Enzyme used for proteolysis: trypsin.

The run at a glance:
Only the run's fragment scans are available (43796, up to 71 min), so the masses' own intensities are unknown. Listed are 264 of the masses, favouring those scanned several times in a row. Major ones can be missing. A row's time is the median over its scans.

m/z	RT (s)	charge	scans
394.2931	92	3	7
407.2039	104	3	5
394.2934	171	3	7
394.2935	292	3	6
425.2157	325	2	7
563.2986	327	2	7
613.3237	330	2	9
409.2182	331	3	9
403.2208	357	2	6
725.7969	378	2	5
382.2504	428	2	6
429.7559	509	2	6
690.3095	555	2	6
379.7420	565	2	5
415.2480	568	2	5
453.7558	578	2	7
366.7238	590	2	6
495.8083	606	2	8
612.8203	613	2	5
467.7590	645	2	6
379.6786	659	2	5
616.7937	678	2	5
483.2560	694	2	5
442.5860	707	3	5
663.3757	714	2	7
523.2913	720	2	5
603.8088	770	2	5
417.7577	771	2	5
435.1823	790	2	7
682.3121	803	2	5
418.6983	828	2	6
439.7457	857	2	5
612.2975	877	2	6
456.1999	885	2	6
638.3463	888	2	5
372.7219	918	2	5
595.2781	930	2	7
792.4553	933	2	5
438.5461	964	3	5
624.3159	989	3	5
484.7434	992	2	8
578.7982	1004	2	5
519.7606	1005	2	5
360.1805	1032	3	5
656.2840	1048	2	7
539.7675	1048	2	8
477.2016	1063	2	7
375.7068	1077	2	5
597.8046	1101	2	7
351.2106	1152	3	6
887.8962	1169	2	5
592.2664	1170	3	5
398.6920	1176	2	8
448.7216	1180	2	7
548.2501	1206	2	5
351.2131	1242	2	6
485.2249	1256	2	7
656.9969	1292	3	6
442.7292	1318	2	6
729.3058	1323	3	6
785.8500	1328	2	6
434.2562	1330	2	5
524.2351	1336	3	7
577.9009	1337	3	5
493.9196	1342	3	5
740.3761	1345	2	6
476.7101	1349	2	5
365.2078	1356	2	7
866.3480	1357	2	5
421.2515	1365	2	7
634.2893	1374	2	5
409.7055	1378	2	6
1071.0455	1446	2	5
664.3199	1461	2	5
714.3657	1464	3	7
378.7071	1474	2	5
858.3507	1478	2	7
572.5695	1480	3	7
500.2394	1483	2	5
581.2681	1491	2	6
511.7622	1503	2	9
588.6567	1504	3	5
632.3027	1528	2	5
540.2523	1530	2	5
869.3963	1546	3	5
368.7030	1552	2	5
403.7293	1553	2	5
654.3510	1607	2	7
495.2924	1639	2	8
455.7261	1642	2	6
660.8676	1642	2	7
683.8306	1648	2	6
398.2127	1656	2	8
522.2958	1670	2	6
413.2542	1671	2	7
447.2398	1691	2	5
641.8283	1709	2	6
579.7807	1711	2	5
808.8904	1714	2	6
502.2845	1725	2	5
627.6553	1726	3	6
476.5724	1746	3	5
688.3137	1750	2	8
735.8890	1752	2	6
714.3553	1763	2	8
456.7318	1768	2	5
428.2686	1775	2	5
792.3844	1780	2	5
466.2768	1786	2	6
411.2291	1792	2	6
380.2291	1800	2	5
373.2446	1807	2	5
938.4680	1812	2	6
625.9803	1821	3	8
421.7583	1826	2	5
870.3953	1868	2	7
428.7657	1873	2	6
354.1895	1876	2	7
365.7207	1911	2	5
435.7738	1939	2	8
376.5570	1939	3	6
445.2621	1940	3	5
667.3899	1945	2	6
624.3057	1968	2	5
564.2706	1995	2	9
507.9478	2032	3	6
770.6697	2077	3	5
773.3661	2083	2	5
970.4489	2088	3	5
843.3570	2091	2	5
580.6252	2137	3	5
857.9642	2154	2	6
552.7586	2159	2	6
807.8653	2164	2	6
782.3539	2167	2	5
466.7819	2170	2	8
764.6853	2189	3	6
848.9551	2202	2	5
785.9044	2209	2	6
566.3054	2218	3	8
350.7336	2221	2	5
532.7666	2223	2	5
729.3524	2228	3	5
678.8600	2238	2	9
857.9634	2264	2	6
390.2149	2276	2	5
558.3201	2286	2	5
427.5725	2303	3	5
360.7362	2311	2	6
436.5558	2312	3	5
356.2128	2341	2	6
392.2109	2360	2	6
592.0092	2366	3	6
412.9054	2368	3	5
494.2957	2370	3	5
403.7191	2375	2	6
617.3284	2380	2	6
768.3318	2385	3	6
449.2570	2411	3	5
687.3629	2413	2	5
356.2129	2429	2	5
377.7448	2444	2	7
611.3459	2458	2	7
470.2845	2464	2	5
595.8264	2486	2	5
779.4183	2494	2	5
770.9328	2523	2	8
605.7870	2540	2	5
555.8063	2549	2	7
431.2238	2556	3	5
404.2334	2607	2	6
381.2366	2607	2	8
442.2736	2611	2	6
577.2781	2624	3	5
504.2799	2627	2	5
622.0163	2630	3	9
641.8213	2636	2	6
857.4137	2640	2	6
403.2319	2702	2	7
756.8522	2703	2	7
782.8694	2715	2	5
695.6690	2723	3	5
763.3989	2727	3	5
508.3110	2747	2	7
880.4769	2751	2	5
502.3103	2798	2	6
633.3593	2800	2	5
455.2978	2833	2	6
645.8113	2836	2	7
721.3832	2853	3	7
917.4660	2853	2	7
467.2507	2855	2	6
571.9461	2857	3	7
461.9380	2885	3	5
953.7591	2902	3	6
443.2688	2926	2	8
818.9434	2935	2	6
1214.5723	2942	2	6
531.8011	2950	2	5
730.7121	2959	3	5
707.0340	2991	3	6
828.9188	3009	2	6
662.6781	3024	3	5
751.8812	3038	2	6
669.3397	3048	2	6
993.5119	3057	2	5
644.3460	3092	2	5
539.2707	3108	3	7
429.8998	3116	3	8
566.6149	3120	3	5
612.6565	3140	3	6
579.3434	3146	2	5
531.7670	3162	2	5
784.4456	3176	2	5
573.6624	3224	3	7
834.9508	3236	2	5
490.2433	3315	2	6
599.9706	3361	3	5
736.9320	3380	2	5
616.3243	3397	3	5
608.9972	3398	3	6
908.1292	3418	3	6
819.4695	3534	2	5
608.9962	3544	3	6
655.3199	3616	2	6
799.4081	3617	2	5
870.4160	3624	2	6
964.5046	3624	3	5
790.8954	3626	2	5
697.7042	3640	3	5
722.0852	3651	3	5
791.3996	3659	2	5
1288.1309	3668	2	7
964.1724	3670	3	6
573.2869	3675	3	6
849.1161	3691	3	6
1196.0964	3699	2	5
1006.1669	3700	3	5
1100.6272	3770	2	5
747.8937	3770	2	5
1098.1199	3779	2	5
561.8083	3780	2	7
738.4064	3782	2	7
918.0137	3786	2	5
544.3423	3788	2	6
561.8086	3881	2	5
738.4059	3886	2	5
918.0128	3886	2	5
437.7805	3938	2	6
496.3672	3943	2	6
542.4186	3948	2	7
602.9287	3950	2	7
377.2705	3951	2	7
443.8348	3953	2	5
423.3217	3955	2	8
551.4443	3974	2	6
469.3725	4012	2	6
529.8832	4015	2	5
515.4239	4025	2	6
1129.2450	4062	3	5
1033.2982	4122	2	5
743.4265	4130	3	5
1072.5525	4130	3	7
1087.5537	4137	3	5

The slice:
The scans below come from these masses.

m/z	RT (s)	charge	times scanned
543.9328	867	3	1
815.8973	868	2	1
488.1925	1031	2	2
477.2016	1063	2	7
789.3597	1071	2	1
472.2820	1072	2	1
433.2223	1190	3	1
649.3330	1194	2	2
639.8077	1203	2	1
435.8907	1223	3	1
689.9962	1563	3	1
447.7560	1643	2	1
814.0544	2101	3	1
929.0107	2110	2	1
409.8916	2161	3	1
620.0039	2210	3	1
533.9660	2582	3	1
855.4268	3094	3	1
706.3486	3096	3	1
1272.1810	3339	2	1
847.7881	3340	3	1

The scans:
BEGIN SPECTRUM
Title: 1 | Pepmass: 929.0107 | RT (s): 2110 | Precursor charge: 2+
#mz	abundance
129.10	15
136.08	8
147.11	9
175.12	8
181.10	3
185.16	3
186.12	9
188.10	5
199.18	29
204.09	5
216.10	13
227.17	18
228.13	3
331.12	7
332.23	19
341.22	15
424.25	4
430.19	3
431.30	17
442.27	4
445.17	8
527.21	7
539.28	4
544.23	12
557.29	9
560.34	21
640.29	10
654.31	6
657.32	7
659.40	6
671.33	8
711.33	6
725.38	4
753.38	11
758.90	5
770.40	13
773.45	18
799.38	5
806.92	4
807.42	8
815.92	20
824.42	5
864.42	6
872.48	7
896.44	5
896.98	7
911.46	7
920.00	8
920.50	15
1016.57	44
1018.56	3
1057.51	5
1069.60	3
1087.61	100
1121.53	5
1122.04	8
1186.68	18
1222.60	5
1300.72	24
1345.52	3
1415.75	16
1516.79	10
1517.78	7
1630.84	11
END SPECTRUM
Assignment: LINTDNVASGVNVEVGKK
P(correct): 99%
Fragment assignments:
y1-H2O+ 129.10
y1+ 147.11
int. GK 186.12
int. NT-CO 188.10
a2+ 199.18
int. NT 216.10
b2+ 227.17
int. IN 228.13
int. NTD 331.12
y3+ 332.23
b3+ 341.22
b4-H2O+ 424.25
int. TDNV 430.19
y4+ 431.30
b4+ 442.27
int. NTDN 445.17
b5-H2O+ 539.28
b5+ 557.29
y5+ 560.34
b6-NH3+ 654.31
y6+ 659.40
b6+ 671.33
b7-NH3+ 753.38
y15++ 758.90
b7+ 770.40
y7+ 773.45
y16-H2O++ 806.92
y16-NH3++ 807.42
y16++ 815.92
b8-NH3+ 824.42
precursor-H2O++ 920.00
precursor-NH3++ 920.50
y10+ 1016.57
y11-H2O+ 1069.60
y11+ 1087.61
y12+ 1186.68
y13+ 1300.72
y14+ 1415.75
y15+ 1516.79
y16+ 1630.84

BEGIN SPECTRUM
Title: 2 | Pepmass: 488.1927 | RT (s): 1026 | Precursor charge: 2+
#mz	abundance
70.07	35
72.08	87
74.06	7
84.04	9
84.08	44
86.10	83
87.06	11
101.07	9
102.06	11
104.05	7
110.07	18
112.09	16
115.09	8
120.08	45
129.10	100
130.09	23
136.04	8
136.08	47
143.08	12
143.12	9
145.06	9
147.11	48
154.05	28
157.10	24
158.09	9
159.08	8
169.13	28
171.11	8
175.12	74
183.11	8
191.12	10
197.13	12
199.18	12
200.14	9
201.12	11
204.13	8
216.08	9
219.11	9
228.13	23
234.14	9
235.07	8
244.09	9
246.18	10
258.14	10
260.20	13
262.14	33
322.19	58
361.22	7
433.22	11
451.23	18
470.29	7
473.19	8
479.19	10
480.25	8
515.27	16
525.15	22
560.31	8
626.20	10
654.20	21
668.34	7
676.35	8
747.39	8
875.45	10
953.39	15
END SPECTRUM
Assignment: SGNEDEFR, carrying a sodium ion in place of a proton (+21.982 Da) at an undetermined site
P(correct): 90%
Fragment assignments:
imm(E-H2O) 84.04
imm(N) 87.06
imm(E) 102.06
imm(R-NH3) 112.09
imm(F) 120.08
b2+ 145.06
y1-NH3+ 158.09
y1+ 175.12
y2+ 322.19
y3-H2O+ 433.22
y3+ 451.23
precursor-H2O++ 479.19
b5+ 525.15
a6+ 626.20
b6+ 654.20

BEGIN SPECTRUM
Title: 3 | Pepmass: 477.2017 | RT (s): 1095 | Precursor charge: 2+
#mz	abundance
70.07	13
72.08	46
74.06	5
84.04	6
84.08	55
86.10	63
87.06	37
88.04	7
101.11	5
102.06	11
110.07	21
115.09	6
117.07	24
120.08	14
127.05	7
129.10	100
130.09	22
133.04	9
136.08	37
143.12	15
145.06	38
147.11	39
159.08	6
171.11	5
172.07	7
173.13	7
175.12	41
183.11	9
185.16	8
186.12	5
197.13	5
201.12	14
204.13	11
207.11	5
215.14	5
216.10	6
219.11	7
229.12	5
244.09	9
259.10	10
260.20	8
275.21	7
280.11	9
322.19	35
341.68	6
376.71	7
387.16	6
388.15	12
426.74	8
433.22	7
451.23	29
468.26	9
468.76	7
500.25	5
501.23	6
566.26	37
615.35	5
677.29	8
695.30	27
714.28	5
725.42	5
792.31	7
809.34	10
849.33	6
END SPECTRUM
Against scan 2, the neutral mass is about 21.98 Da lighter. Recurring here: scan 2's b2+, y1+, y2+ and y3+.
Assignment: SGNEDEFR
P(correct): 99%
Fragment assignments:
imm(E-H2O) 84.04
imm(N) 87.06
imm(D) 88.04
imm(E) 102.06
a2+ 117.07
imm(F) 120.08
b2-H2O+ 127.05
b2+ 145.06
y1+ 175.12
b3+ 259.10
y2+ 322.19
b4+ 388.15
y3-H2O+ 433.22
y3+ 451.23
y4+ 566.26
y5-H2O+ 677.29
y5+ 695.30
y6-NH3+ 792.31
y6+ 809.34
y7-NH3+ 849.33

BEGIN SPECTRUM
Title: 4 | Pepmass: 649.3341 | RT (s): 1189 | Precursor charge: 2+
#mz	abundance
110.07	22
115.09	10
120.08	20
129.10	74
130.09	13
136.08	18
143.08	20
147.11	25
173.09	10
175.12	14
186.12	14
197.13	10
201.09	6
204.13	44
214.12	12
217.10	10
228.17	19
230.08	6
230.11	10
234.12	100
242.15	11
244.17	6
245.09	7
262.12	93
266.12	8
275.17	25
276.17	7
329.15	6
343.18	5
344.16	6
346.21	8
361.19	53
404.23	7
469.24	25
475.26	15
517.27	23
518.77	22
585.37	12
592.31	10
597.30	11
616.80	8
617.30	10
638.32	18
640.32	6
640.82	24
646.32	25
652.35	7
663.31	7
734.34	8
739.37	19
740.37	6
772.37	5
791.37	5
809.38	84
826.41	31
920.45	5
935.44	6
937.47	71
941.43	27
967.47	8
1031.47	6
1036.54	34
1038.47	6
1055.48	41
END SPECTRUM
Assignment: NFVKYEGNAAGK
P(correct): 90%
Fragment assignments:
int. AA-CO 115.09
imm(F) 120.08
y1-H2O+ 129.10
y1-NH3+ 130.09
imm(Y) 136.08
int. AA 143.08
y1+ 147.11
y2-H2O+ 186.12
y2+ 204.13
int. VK 228.17
a2+ 234.12
b2-NH3+ 245.09
b2+ 262.12
y3+ 275.17
b3-H2O+ 343.18
b3-NH3+ 344.16
y4+ 346.21
b3+ 361.19
y9++ 469.24
y6+ 517.27
y10++ 518.77
y11++ 592.31
precursor-NH3++ 640.82
y7+ 646.32
b5+ 652.35
y8-H2O+ 791.37
y8+ 809.38
y9-NH3+ 920.45
y9+ 937.47
y10+ 1036.54

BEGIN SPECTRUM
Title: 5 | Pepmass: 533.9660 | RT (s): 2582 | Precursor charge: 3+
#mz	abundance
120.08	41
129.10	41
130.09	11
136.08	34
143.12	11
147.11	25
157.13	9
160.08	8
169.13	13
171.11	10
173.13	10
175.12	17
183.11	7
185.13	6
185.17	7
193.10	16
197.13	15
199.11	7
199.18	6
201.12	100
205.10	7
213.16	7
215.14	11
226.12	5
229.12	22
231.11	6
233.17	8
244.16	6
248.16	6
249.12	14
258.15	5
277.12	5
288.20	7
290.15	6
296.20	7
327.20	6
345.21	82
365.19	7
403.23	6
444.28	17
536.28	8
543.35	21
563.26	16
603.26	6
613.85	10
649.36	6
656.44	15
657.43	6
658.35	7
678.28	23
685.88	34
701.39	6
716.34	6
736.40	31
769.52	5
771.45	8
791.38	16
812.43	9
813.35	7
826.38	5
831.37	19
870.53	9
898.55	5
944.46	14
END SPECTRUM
Assignment: DLTEDKEIIVVPTK
P(correct): 99%
Fragment assignments:
y1-H2O+ 129.10
y1-NH3+ 130.09
y1+ 147.11
a2+ 201.12
b2+ 229.12
y2+ 248.16
int. VVP 296.20
y3-H2O+ 327.20
y3+ 345.21
y4+ 444.28
y5+ 543.35
y6+ 656.44
y7+ 769.52
b7-H2O+ 813.35
b7+ 831.37
y8+ 898.55
b8+ 944.46

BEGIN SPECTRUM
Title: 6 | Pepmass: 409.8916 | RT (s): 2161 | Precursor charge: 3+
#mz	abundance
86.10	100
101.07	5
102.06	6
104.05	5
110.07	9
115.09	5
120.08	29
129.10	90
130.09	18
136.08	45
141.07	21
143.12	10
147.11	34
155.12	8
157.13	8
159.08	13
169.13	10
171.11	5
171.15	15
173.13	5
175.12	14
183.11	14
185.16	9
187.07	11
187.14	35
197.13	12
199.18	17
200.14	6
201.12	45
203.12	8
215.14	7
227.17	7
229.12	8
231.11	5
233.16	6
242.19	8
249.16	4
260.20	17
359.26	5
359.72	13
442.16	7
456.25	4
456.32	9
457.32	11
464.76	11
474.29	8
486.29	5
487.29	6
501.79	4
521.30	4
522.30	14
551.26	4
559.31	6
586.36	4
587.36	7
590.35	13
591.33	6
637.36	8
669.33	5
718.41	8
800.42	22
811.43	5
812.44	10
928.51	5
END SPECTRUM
Assignment: ADIKYYDVIK
P(correct): 99%
Fragment assignments:
imm(L/I) 86.10
y1-H2O+ 129.10
y1-NH3+ 130.09
imm(Y) 136.08
y1+ 147.11
a2+ 159.08
b2+ 187.07
y2-H2O+ 242.19
y2+ 260.20
y3+ 359.26
int. YYD 442.16
y7-NH3++ 456.25
y7++ 464.76
y4+ 474.29
y8++ 521.30
y5+ 637.36
y6+ 800.42
y7+ 928.51

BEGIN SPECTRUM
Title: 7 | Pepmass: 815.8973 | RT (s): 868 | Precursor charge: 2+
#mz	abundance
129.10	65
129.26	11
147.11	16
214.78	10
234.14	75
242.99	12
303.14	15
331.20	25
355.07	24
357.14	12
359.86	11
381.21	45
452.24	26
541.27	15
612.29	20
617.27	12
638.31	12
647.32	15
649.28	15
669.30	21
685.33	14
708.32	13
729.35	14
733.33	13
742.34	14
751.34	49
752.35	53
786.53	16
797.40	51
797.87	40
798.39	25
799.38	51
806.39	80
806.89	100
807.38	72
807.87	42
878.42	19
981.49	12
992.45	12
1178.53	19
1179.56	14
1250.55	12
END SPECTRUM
Assignment: YRAEETKNGEAFSK picked at isotope +1
P(correct): 99%
Fragment assignments:
y1-H2O+ 129.10
y1+ 147.11
y2+ 234.14
b2-NH3+ 303.14
y3+ 381.21
y4+ 452.24
y6+ 638.31
b5+ 649.28
b13-H2O++ 733.33
b13++ 742.34
y7+ 752.35
precursor-H2O++ 806.39
precursor-NH3++ 806.89
b7+ 878.42
y9+ 981.49
b8+ 992.45
b10+ 1178.53

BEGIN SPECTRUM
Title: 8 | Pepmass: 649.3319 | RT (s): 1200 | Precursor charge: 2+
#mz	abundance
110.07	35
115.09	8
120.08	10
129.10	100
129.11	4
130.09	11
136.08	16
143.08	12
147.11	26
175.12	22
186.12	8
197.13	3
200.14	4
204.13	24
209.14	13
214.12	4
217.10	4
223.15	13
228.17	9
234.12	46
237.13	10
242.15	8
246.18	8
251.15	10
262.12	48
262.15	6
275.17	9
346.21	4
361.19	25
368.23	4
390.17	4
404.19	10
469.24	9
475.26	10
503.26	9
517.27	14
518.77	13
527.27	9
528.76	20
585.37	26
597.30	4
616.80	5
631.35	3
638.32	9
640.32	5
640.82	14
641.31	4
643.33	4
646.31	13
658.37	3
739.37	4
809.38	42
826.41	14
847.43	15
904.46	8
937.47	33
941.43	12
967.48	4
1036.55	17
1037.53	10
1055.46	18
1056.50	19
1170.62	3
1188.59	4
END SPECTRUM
The same precursor as scan 4 and at about the same time. The peaks in common include that scan's y4+, y6+, y7+, y8+, y9+, y9++, y10+ and y10++.
Assignment: NFVKYEGNAAGK
P(correct): 99%
Fragment assignments:
int. AA-CO 115.09
imm(F) 120.08
y1-H2O+ 129.10
y1-NH3+ 130.09
imm(Y) 136.08
int. AA 143.08
y1+ 147.11
y2-H2O+ 186.12
y2+ 204.13
int. VK 228.17
a2+ 234.12
b2+ 262.12
y3+ 275.17
y4+ 346.21
b3+ 361.19
y9++ 469.24
y6+ 517.27
y10++ 518.77
precursor-H2O++ 640.32
precursor-NH3++ 640.82
y7+ 646.31
y8+ 809.38
y9+ 937.47
y10+ 1036.55

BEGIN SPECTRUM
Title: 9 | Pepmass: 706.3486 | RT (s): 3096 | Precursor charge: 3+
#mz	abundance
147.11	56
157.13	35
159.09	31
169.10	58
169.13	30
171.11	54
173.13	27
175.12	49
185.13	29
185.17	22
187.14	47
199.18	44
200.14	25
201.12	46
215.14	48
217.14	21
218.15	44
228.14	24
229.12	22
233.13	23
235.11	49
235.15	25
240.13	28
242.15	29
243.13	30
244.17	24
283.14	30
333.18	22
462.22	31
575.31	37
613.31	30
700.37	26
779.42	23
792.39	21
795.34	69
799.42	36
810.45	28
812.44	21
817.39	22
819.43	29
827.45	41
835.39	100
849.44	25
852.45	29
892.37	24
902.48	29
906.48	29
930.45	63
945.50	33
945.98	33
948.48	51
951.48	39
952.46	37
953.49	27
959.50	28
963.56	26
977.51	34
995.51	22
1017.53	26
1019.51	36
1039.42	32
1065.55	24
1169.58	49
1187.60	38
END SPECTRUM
Assignment: VATYVHQMPAAIEMIEDAK
P(correct): 99%
Fragment assignments:
y1+ 147.11
b2+ 171.11
y2-H2O+ 200.14
y2-NH3+ 201.12
y2+ 218.15
a3+ 244.17
y3+ 333.18
y4+ 462.22
y5+ 575.31
y14++ 792.39
b7+ 799.42
y7+ 835.39
b8+ 930.45
y8+ 948.48
y9+ 1019.51
b11+ 1169.58
y11+ 1187.60

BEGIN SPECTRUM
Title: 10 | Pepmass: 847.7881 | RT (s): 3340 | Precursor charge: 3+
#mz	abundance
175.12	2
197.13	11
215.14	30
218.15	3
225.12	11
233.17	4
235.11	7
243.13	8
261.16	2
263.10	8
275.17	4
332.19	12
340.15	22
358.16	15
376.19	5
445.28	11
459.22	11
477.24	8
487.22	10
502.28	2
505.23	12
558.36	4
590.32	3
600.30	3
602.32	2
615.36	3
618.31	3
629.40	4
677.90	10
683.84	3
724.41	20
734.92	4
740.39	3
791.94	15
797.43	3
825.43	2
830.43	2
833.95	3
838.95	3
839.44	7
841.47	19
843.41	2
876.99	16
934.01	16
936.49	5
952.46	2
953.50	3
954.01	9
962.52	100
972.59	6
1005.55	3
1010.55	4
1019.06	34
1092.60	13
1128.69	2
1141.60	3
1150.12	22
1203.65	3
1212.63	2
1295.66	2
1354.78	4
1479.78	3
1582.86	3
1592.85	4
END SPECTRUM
Assignment: EIDFLGNAVNNPERPFVAILGGAK
P(correct): 99%
Fragment assignments:
a2+ 215.14
y2+ 218.15
b2-H2O+ 225.12
int. FL-CO 233.17
int. DF-CO 235.11
b2+ 243.13
int. FL 261.16
int. DF 263.10
y3+ 275.17
y4+ 332.19
b3-H2O+ 340.15
b3+ 358.16
int. IDF 376.19
y5+ 445.28
a4+ 477.24
b4-H2O+ 487.22
b4+ 505.23
y6+ 558.36
b5-H2O+ 600.30
y7+ 629.40
y13++ 677.90
y14++ 734.92
y15++ 791.94
y16++ 841.47
y17++ 876.99
y18++ 934.01
y19-NH3++ 954.01
y19++ 962.52
y10+ 972.59
y20-NH3++ 1010.55
y20++ 1019.06
y21++ 1092.60
y11+ 1128.69
y22-NH3++ 1141.60
y22++ 1150.12
y13+ 1354.78
y15+ 1582.86

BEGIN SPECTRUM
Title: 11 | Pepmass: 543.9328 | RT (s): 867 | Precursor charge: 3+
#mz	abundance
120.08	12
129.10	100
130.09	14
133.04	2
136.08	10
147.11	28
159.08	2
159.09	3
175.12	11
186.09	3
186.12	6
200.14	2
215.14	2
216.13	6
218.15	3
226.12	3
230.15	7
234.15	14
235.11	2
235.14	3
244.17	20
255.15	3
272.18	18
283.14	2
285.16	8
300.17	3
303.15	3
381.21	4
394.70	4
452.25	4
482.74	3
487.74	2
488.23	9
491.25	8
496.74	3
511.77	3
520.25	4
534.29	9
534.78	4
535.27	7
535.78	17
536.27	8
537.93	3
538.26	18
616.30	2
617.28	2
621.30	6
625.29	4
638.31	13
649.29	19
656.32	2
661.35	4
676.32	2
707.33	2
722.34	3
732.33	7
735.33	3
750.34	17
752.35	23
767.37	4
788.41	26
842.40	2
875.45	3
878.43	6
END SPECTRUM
Assignment: YRAEETKNGEAFSK
P(correct): 99%
Fragment assignments:
imm(F) 120.08
y1-H2O+ 129.10
y1-NH3+ 130.09
imm(Y) 136.08
y1+ 147.11
y2-H2O+ 216.13
int. TK 230.15
y2+ 234.15
int. FS 235.11
b2-NH3+ 303.15
y3+ 381.21
y4+ 452.25
y9-NH3++ 482.74
b8-H2O++ 487.74
b8-NH3++ 488.23
y9++ 491.25
b8++ 496.74
b4+ 520.25
precursor-H2O+++ 537.93
precursor-NH3+++ 538.26
a5+ 621.30
b11++ 625.29
y6+ 638.31
b5+ 649.29
a6+ 722.34
b6-H2O+ 732.33
y7-NH3+ 735.33
b6+ 750.34
y7+ 752.35
b7+ 878.43

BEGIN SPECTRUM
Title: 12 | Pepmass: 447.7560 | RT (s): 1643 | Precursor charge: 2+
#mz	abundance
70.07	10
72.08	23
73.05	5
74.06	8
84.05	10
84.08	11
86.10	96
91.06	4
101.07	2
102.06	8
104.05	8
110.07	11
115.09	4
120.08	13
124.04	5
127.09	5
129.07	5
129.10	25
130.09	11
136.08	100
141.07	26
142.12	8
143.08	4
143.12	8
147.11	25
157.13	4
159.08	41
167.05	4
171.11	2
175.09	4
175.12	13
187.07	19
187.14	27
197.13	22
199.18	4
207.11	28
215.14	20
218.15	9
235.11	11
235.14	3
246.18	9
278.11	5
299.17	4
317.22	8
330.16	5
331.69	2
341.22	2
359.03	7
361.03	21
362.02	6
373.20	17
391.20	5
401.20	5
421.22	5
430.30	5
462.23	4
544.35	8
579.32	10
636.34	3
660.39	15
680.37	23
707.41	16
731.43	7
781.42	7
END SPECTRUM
Assignment: ITTGYLAR
P(correct): 98%
Fragment assignments:
imm(T) 74.06
imm(L/I) 86.10
imm(Y) 136.08
y1+ 175.12
a2+ 187.14
b2-H2O+ 197.13
b2+ 215.14
y6-H2O++ 331.69
b4+ 373.20
y5+ 579.32
y6+ 680.37
y7+ 781.42

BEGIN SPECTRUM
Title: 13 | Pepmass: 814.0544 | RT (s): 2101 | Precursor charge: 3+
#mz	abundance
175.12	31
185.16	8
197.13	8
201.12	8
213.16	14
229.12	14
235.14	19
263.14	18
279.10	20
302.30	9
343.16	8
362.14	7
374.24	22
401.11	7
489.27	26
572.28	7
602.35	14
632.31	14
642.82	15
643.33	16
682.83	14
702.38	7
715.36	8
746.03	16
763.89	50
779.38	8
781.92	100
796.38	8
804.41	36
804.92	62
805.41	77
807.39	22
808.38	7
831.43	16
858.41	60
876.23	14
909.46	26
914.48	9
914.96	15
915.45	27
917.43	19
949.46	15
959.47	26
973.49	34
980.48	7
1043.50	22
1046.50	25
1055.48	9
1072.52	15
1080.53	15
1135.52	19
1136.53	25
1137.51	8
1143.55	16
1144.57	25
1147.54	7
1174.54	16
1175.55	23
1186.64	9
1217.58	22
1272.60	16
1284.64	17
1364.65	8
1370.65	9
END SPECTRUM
Assignment: YDTTEIPDDLKDKAQEYHEK picked at isotope +2
P(correct): 60%
Fragment assignments:
b2+ 279.10
b3-H2O+ 362.14
precursor-H2O+++ 807.39
y14++ 858.41
y15++ 914.96
y15++ isotope 915.45
y18++ 1080.53
b19-H2O++ 1137.51
y9+ 1147.54

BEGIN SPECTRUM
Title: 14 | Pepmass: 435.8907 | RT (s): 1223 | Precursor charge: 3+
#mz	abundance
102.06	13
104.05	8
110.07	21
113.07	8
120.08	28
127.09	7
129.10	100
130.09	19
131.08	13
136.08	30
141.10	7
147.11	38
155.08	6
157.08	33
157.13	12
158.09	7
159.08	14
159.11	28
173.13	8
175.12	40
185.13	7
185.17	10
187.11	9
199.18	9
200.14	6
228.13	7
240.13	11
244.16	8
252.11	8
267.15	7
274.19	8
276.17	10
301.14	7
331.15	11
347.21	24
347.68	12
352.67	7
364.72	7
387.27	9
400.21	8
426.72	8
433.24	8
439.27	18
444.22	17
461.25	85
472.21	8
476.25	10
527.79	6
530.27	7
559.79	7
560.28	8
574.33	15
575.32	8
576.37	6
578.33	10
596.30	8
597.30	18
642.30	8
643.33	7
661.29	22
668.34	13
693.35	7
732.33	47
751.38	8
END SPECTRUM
Assignment: LRM(+15.99)EDALNATR
P(correct): 99%
Fragment assignments:
imm(E) 102.06
imm(M) 104.05
b2-NH3++ 127.09
y1-NH3+ 158.09
y1+ 175.12
y2+ 276.17
b5++ 331.15
y3+ 347.21
y4-NH3+ 444.22
y4+ 461.25
y5+ 574.33
b5-CH4SO+ 597.30
b5+ 661.29
b6-CH4SO+ 668.34
b6+ 732.33
Looks chimeric with: KAPAAIGPYSQAK/3 at m/z 434.58, with y1+ 147.11, b2+ 200.14, y4+ 433.24, b5+ 439.27, y5+ 596.30, y6+ 693.35

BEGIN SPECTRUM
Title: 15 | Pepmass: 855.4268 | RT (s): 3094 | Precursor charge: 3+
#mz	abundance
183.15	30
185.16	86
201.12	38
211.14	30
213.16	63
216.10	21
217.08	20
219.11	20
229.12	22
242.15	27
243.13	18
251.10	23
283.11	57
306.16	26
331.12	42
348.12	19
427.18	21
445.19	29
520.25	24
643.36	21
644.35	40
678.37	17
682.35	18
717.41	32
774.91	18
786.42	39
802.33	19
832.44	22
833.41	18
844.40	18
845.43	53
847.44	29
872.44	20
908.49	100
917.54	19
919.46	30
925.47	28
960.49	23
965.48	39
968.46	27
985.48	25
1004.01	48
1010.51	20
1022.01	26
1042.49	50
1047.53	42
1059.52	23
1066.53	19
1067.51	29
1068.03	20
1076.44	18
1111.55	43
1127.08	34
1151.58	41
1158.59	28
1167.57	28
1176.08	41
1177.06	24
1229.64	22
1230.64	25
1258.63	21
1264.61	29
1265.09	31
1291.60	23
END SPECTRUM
Assignment: VLESQSANWSTDEAKTVTAGLLDK picked at isotope +1
P(correct): 90%
Fragment assignments:
a2+ 185.16
b2+ 213.16
int. AGL 242.15
y7+ 717.41
y15++ 774.91
y9+ 917.54
y18++ 960.49
b18-H2O++ 965.48
y19++ 1004.01
y20-NH3++ 1059.52
y20++ 1068.03
y21++ 1111.55
b22++ 1151.58
y22-NH3++ 1167.57
y22++ 1176.08

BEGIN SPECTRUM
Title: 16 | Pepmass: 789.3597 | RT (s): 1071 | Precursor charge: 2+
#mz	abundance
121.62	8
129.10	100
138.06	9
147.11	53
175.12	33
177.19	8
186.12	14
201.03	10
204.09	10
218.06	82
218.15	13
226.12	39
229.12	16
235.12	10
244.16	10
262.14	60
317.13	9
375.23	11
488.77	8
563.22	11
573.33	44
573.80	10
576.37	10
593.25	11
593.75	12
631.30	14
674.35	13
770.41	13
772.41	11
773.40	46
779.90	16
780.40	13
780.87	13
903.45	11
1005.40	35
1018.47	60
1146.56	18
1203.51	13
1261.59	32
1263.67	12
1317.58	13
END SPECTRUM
Assignment: GC(+57.02)VDKDDTNPTIDK
P(correct): 99%
Fragment assignments:
y1-H2O+ 129.10
y1+ 147.11
b2+ 218.06
int. ID 229.12
y2+ 262.14
b3+ 317.13
y3+ 375.23
y5+ 573.33
b11-H2O++ 593.25
b11-H2O++ isotope 593.75
y11++ 631.30
y7-H2O+ 770.41
y8+ 903.45
b9+ 1005.40
y9+ 1018.47
y10+ 1146.56
b11+ 1203.51
y11+ 1261.59

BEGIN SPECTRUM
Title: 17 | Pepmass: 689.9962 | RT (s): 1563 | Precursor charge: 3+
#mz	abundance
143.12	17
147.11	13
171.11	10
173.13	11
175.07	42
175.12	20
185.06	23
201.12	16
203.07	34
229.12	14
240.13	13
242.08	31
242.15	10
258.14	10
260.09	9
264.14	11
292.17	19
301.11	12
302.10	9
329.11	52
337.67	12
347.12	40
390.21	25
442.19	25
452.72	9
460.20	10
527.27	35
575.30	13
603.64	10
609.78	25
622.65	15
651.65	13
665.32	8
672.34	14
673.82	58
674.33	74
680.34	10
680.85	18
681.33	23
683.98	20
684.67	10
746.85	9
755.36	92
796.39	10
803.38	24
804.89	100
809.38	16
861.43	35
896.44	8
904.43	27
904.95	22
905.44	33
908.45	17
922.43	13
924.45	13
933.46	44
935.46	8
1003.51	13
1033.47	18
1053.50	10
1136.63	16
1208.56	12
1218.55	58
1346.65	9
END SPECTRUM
Assignment: DSGSIVYKGQETEFHNTR
P(correct): 99%
Fragment assignments:
int. SI-CO 173.13
a2+ 175.07
y1+ 175.12
b2-H2O+ 185.06
int. SI 201.12
b2+ 203.07
int. GSI-H2O 240.13
b3-H2O+ 242.08
int. GSI 258.14
b3+ 260.09
y4++ 264.14
int. YK 292.17
b4-H2O+ 329.11
y5++ 337.67
b4+ 347.12
y3+ 390.21
b5-H2O+ 442.19
y7++ 452.72
b5+ 460.20
y4+ 527.27
y15+++ 603.64
y10++ 609.78
y16+++ 622.65
y17+++ 651.65
y11-NH3++ 665.32
y11++ 673.82
y5+ 674.33
precursor-H2O+++ 683.98
y12-NH3++ 746.85
y12++ 755.36
y13-NH3++ 796.39
y6+ 803.38
y13++ 804.89
y14++ 861.43
y15-NH3++ 896.44
y7+ 904.43
y15++ 904.95
y16-H2O++ 924.45
y16++ 933.46
y8+ 1033.47
y10+ 1218.55
y11+ 1346.65

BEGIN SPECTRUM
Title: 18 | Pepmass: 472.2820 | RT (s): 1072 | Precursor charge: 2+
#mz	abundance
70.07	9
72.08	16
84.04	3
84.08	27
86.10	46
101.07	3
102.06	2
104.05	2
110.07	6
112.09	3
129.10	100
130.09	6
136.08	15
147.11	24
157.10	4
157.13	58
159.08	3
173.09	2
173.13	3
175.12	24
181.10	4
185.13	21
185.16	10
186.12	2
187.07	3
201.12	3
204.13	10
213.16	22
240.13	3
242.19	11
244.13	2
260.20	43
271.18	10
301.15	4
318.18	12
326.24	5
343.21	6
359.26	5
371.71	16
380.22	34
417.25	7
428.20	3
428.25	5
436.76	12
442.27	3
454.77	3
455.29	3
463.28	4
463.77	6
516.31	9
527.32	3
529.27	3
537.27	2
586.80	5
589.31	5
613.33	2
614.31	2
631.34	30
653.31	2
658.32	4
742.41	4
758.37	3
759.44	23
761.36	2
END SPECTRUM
Assignment: ALKDVVNGK
P(correct): 99%
Fragment assignments:
imm(V) 72.08
imm(K-NH3) 84.08
imm(L/I) 86.10
y1-H2O+ 129.10
y1-NH3+ 130.09
y1+ 147.11
a2+ 157.13
b2+ 185.13
y2-H2O+ 186.12
y2+ 204.13
int. LK 242.19
int. KD 244.13
y3-NH3+ 301.15
y3+ 318.18
y7-NH3++ 371.71
y7++ 380.22
y4+ 417.25
b4+ 428.25
y8++ 436.76
int. KDVV 442.27
precursor-H2O++ 463.28
precursor-NH3++ 463.77
y5+ 516.31
b5+ 527.32
y6-H2O+ 613.33
y6-NH3+ 614.31
y6+ 631.34
y7-NH3+ 742.41
y7+ 759.44

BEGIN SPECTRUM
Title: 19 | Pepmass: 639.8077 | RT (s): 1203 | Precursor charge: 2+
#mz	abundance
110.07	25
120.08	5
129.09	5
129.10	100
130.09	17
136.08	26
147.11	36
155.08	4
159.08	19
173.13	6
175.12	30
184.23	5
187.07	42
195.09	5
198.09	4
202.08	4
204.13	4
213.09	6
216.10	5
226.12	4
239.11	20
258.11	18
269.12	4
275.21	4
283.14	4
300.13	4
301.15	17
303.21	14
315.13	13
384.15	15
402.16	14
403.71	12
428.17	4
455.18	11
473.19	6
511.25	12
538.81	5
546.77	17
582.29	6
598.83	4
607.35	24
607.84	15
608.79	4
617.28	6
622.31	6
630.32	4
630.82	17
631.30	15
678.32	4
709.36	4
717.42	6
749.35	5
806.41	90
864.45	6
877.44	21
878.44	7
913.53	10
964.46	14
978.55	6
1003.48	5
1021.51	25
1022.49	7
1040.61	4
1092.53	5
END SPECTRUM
Assignment: DAAGSAPSFGDRK
P(correct): 99%
Fragment assignments:
imm(F) 120.08
y1-H2O+ 129.10
y1-NH3+ 130.09
y1+ 147.11
a2+ 159.08
b2+ 187.07
int. AGS-H2O 198.09
int. AGS 216.10
b3+ 258.11
y2+ 303.21
b4+ 315.13
b5-H2O+ 384.15
b5+ 402.16
y7++ 403.71
b6-H2O+ 455.18
b6+ 473.19
y10++ 511.25
y11++ 546.77
y12++ 582.29
precursor-NH3++ 631.30
y6+ 709.36
y7+ 806.41
y8+ 877.44
y9+ 964.46
y10-H2O+ 1003.48
y10+ 1021.51
y11+ 1092.53

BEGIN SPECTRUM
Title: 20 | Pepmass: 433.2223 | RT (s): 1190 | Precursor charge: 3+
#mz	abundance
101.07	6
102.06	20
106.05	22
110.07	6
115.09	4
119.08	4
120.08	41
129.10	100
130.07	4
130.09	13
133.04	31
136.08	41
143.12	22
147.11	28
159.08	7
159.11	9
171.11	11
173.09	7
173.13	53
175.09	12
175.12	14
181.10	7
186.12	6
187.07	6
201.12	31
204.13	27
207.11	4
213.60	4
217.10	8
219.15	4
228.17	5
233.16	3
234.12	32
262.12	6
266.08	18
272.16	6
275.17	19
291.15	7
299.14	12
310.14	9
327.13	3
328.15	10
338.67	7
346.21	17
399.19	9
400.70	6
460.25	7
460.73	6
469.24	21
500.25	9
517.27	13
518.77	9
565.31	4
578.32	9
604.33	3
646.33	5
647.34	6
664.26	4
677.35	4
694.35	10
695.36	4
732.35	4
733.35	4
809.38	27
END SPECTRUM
Same neutral mass as scan 8, in a different charge state and at about the same time. Recurring here: that scan's y1+, y2+, y3+, y4+, y6+, y8+, y9++ and y10++.
Assignment: NFVKYEGNAAGK
P(correct): 99%
Fragment assignments:
imm(E) 102.06
imm(F) 120.08
y1-H2O+ 129.10
y1-NH3+ 130.09
imm(Y) 136.08
y1+ 147.11
y2-H2O+ 186.12
y2+ 204.13
a2+ 234.12
b2+ 262.12
y3+ 275.17
y4+ 346.21
y5+ 460.25
y9-NH3++ 460.73
y9++ 469.24
y6-NH3+ 500.25
y6+ 517.27
y10++ 518.77
y8+ 809.38

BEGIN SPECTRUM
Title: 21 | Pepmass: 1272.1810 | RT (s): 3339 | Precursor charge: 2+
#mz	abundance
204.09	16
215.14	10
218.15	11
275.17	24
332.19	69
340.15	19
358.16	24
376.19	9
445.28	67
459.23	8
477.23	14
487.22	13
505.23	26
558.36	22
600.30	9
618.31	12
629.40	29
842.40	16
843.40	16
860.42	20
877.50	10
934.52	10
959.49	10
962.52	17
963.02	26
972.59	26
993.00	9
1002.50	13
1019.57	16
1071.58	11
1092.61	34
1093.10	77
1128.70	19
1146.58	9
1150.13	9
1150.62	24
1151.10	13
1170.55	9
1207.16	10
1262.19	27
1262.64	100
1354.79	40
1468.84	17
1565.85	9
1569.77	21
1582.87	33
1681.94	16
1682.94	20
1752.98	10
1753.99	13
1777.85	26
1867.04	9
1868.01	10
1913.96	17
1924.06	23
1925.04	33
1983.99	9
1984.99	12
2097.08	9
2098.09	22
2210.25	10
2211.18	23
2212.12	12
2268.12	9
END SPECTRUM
Assignment: EIDFLGNAVNNPERPFVAILGGAK picked at isotope +2
P(correct): 99%
Fragment assignments:
a2+ 215.14
y2+ 218.15
y3+ 275.17
y4+ 332.19
b3-H2O+ 340.15
b3+ 358.16
int. IDF 376.19
y5+ 445.28
a4+ 477.23
b4-H2O+ 487.22
b4+ 505.23
y6+ 558.36
b5-H2O+ 600.30
b5+ 618.31
y7+ 629.40
b8-H2O+ 842.40
b8-NH3+ 843.40
b8+ 860.42
b9+ 959.49
y19++ 962.52
y19++ isotope 963.02
y10+ 972.59
y21++ 1092.61
y21++ isotope 1093.10
y11+ 1128.70
b11-NH3+ 1170.55
precursor-H2O++ 1262.19
y13+ 1354.79
y14+ 1468.84
y15-NH3+ 1565.85
b14+ 1569.77
y15+ 1582.87
y16+ 1681.94
y16+ isotope 1682.94
y17+ 1752.98
y17+ isotope 1753.99
y18+ 1867.04
y19+ 1924.06
b18+ 1983.99
b18+ isotope 1984.99
b19+ 2097.08
b19+ isotope 2098.09

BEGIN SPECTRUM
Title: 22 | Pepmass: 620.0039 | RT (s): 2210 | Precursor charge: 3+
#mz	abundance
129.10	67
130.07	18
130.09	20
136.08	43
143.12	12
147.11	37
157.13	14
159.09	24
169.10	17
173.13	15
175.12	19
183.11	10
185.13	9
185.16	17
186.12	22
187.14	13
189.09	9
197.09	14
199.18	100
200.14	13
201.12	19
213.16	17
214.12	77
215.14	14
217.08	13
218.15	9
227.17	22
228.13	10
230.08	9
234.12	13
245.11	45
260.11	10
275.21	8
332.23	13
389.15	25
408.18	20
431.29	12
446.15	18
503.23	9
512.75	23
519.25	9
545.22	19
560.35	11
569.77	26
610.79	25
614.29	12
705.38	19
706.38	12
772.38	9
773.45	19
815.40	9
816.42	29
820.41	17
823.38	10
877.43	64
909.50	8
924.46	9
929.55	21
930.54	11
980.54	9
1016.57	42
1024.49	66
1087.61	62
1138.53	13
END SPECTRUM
Assignment: LIN(+0.98)TDNVASGVNVEVGKK
P(correct): 45%
Competing matches: LINTDN(+0.98)VASGVNVEVGKK [45%]
Fragment assignments for the first candidate:
y1-H2O+ 129.10
y1-NH3+ 130.09
y1+ 147.11
a2+ 199.18
b2+ 227.17
y2+ 275.21
y3+ 332.23
y4+ 431.29
int. N(+0.98)TDN 446.15
y5+ 560.35
y7+ 773.45
y16++ 816.42
y9+ 929.55
y10+ 1016.57
y11+ 1087.61

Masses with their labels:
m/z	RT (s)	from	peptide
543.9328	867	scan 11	YRAEETKNGEAFSK
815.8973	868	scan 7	YRAEETKNGEAFSK picked at isotope +1
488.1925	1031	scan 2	SGNEDEFR with a sodium ion in place of a proton (+21.982 Da); the site is not settled
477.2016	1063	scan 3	SGNEDEFR
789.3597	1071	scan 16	GC(+57.02)VDKDDTNPTIDK
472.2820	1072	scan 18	ALKDVVNGK
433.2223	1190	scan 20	NFVKYEGNAAGK
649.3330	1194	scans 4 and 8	NFVKYEGNAAGK
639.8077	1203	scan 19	DAAGSAPSFGDRK
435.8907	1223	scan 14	LRM(+15.99)EDALNATR
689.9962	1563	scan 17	DSGSIVYKGQETEFHNTR
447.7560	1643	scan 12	ITTGYLAR
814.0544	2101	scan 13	YDTTEIPDDLKDKAQEYHEK picked at isotope +2 (uncertain)
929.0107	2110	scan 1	LINTDNVASGVNVEVGKK
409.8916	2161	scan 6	ADIKYYDVIK
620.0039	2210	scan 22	LIN(+0.98)TDNVASGVNVEVGKK (site uncertain)
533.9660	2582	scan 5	DLTEDKEIIVVPTK
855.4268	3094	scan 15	VLESQSANWSTDEAKTVTAGLLDK picked at isotope +1
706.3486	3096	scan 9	VATYVHQMPAAIEMIEDAK
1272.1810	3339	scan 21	EIDFLGNAVNNPERPFVAILGGAK picked at isotope +2
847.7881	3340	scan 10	EIDFLGNAVNNPERPFVAILGGAK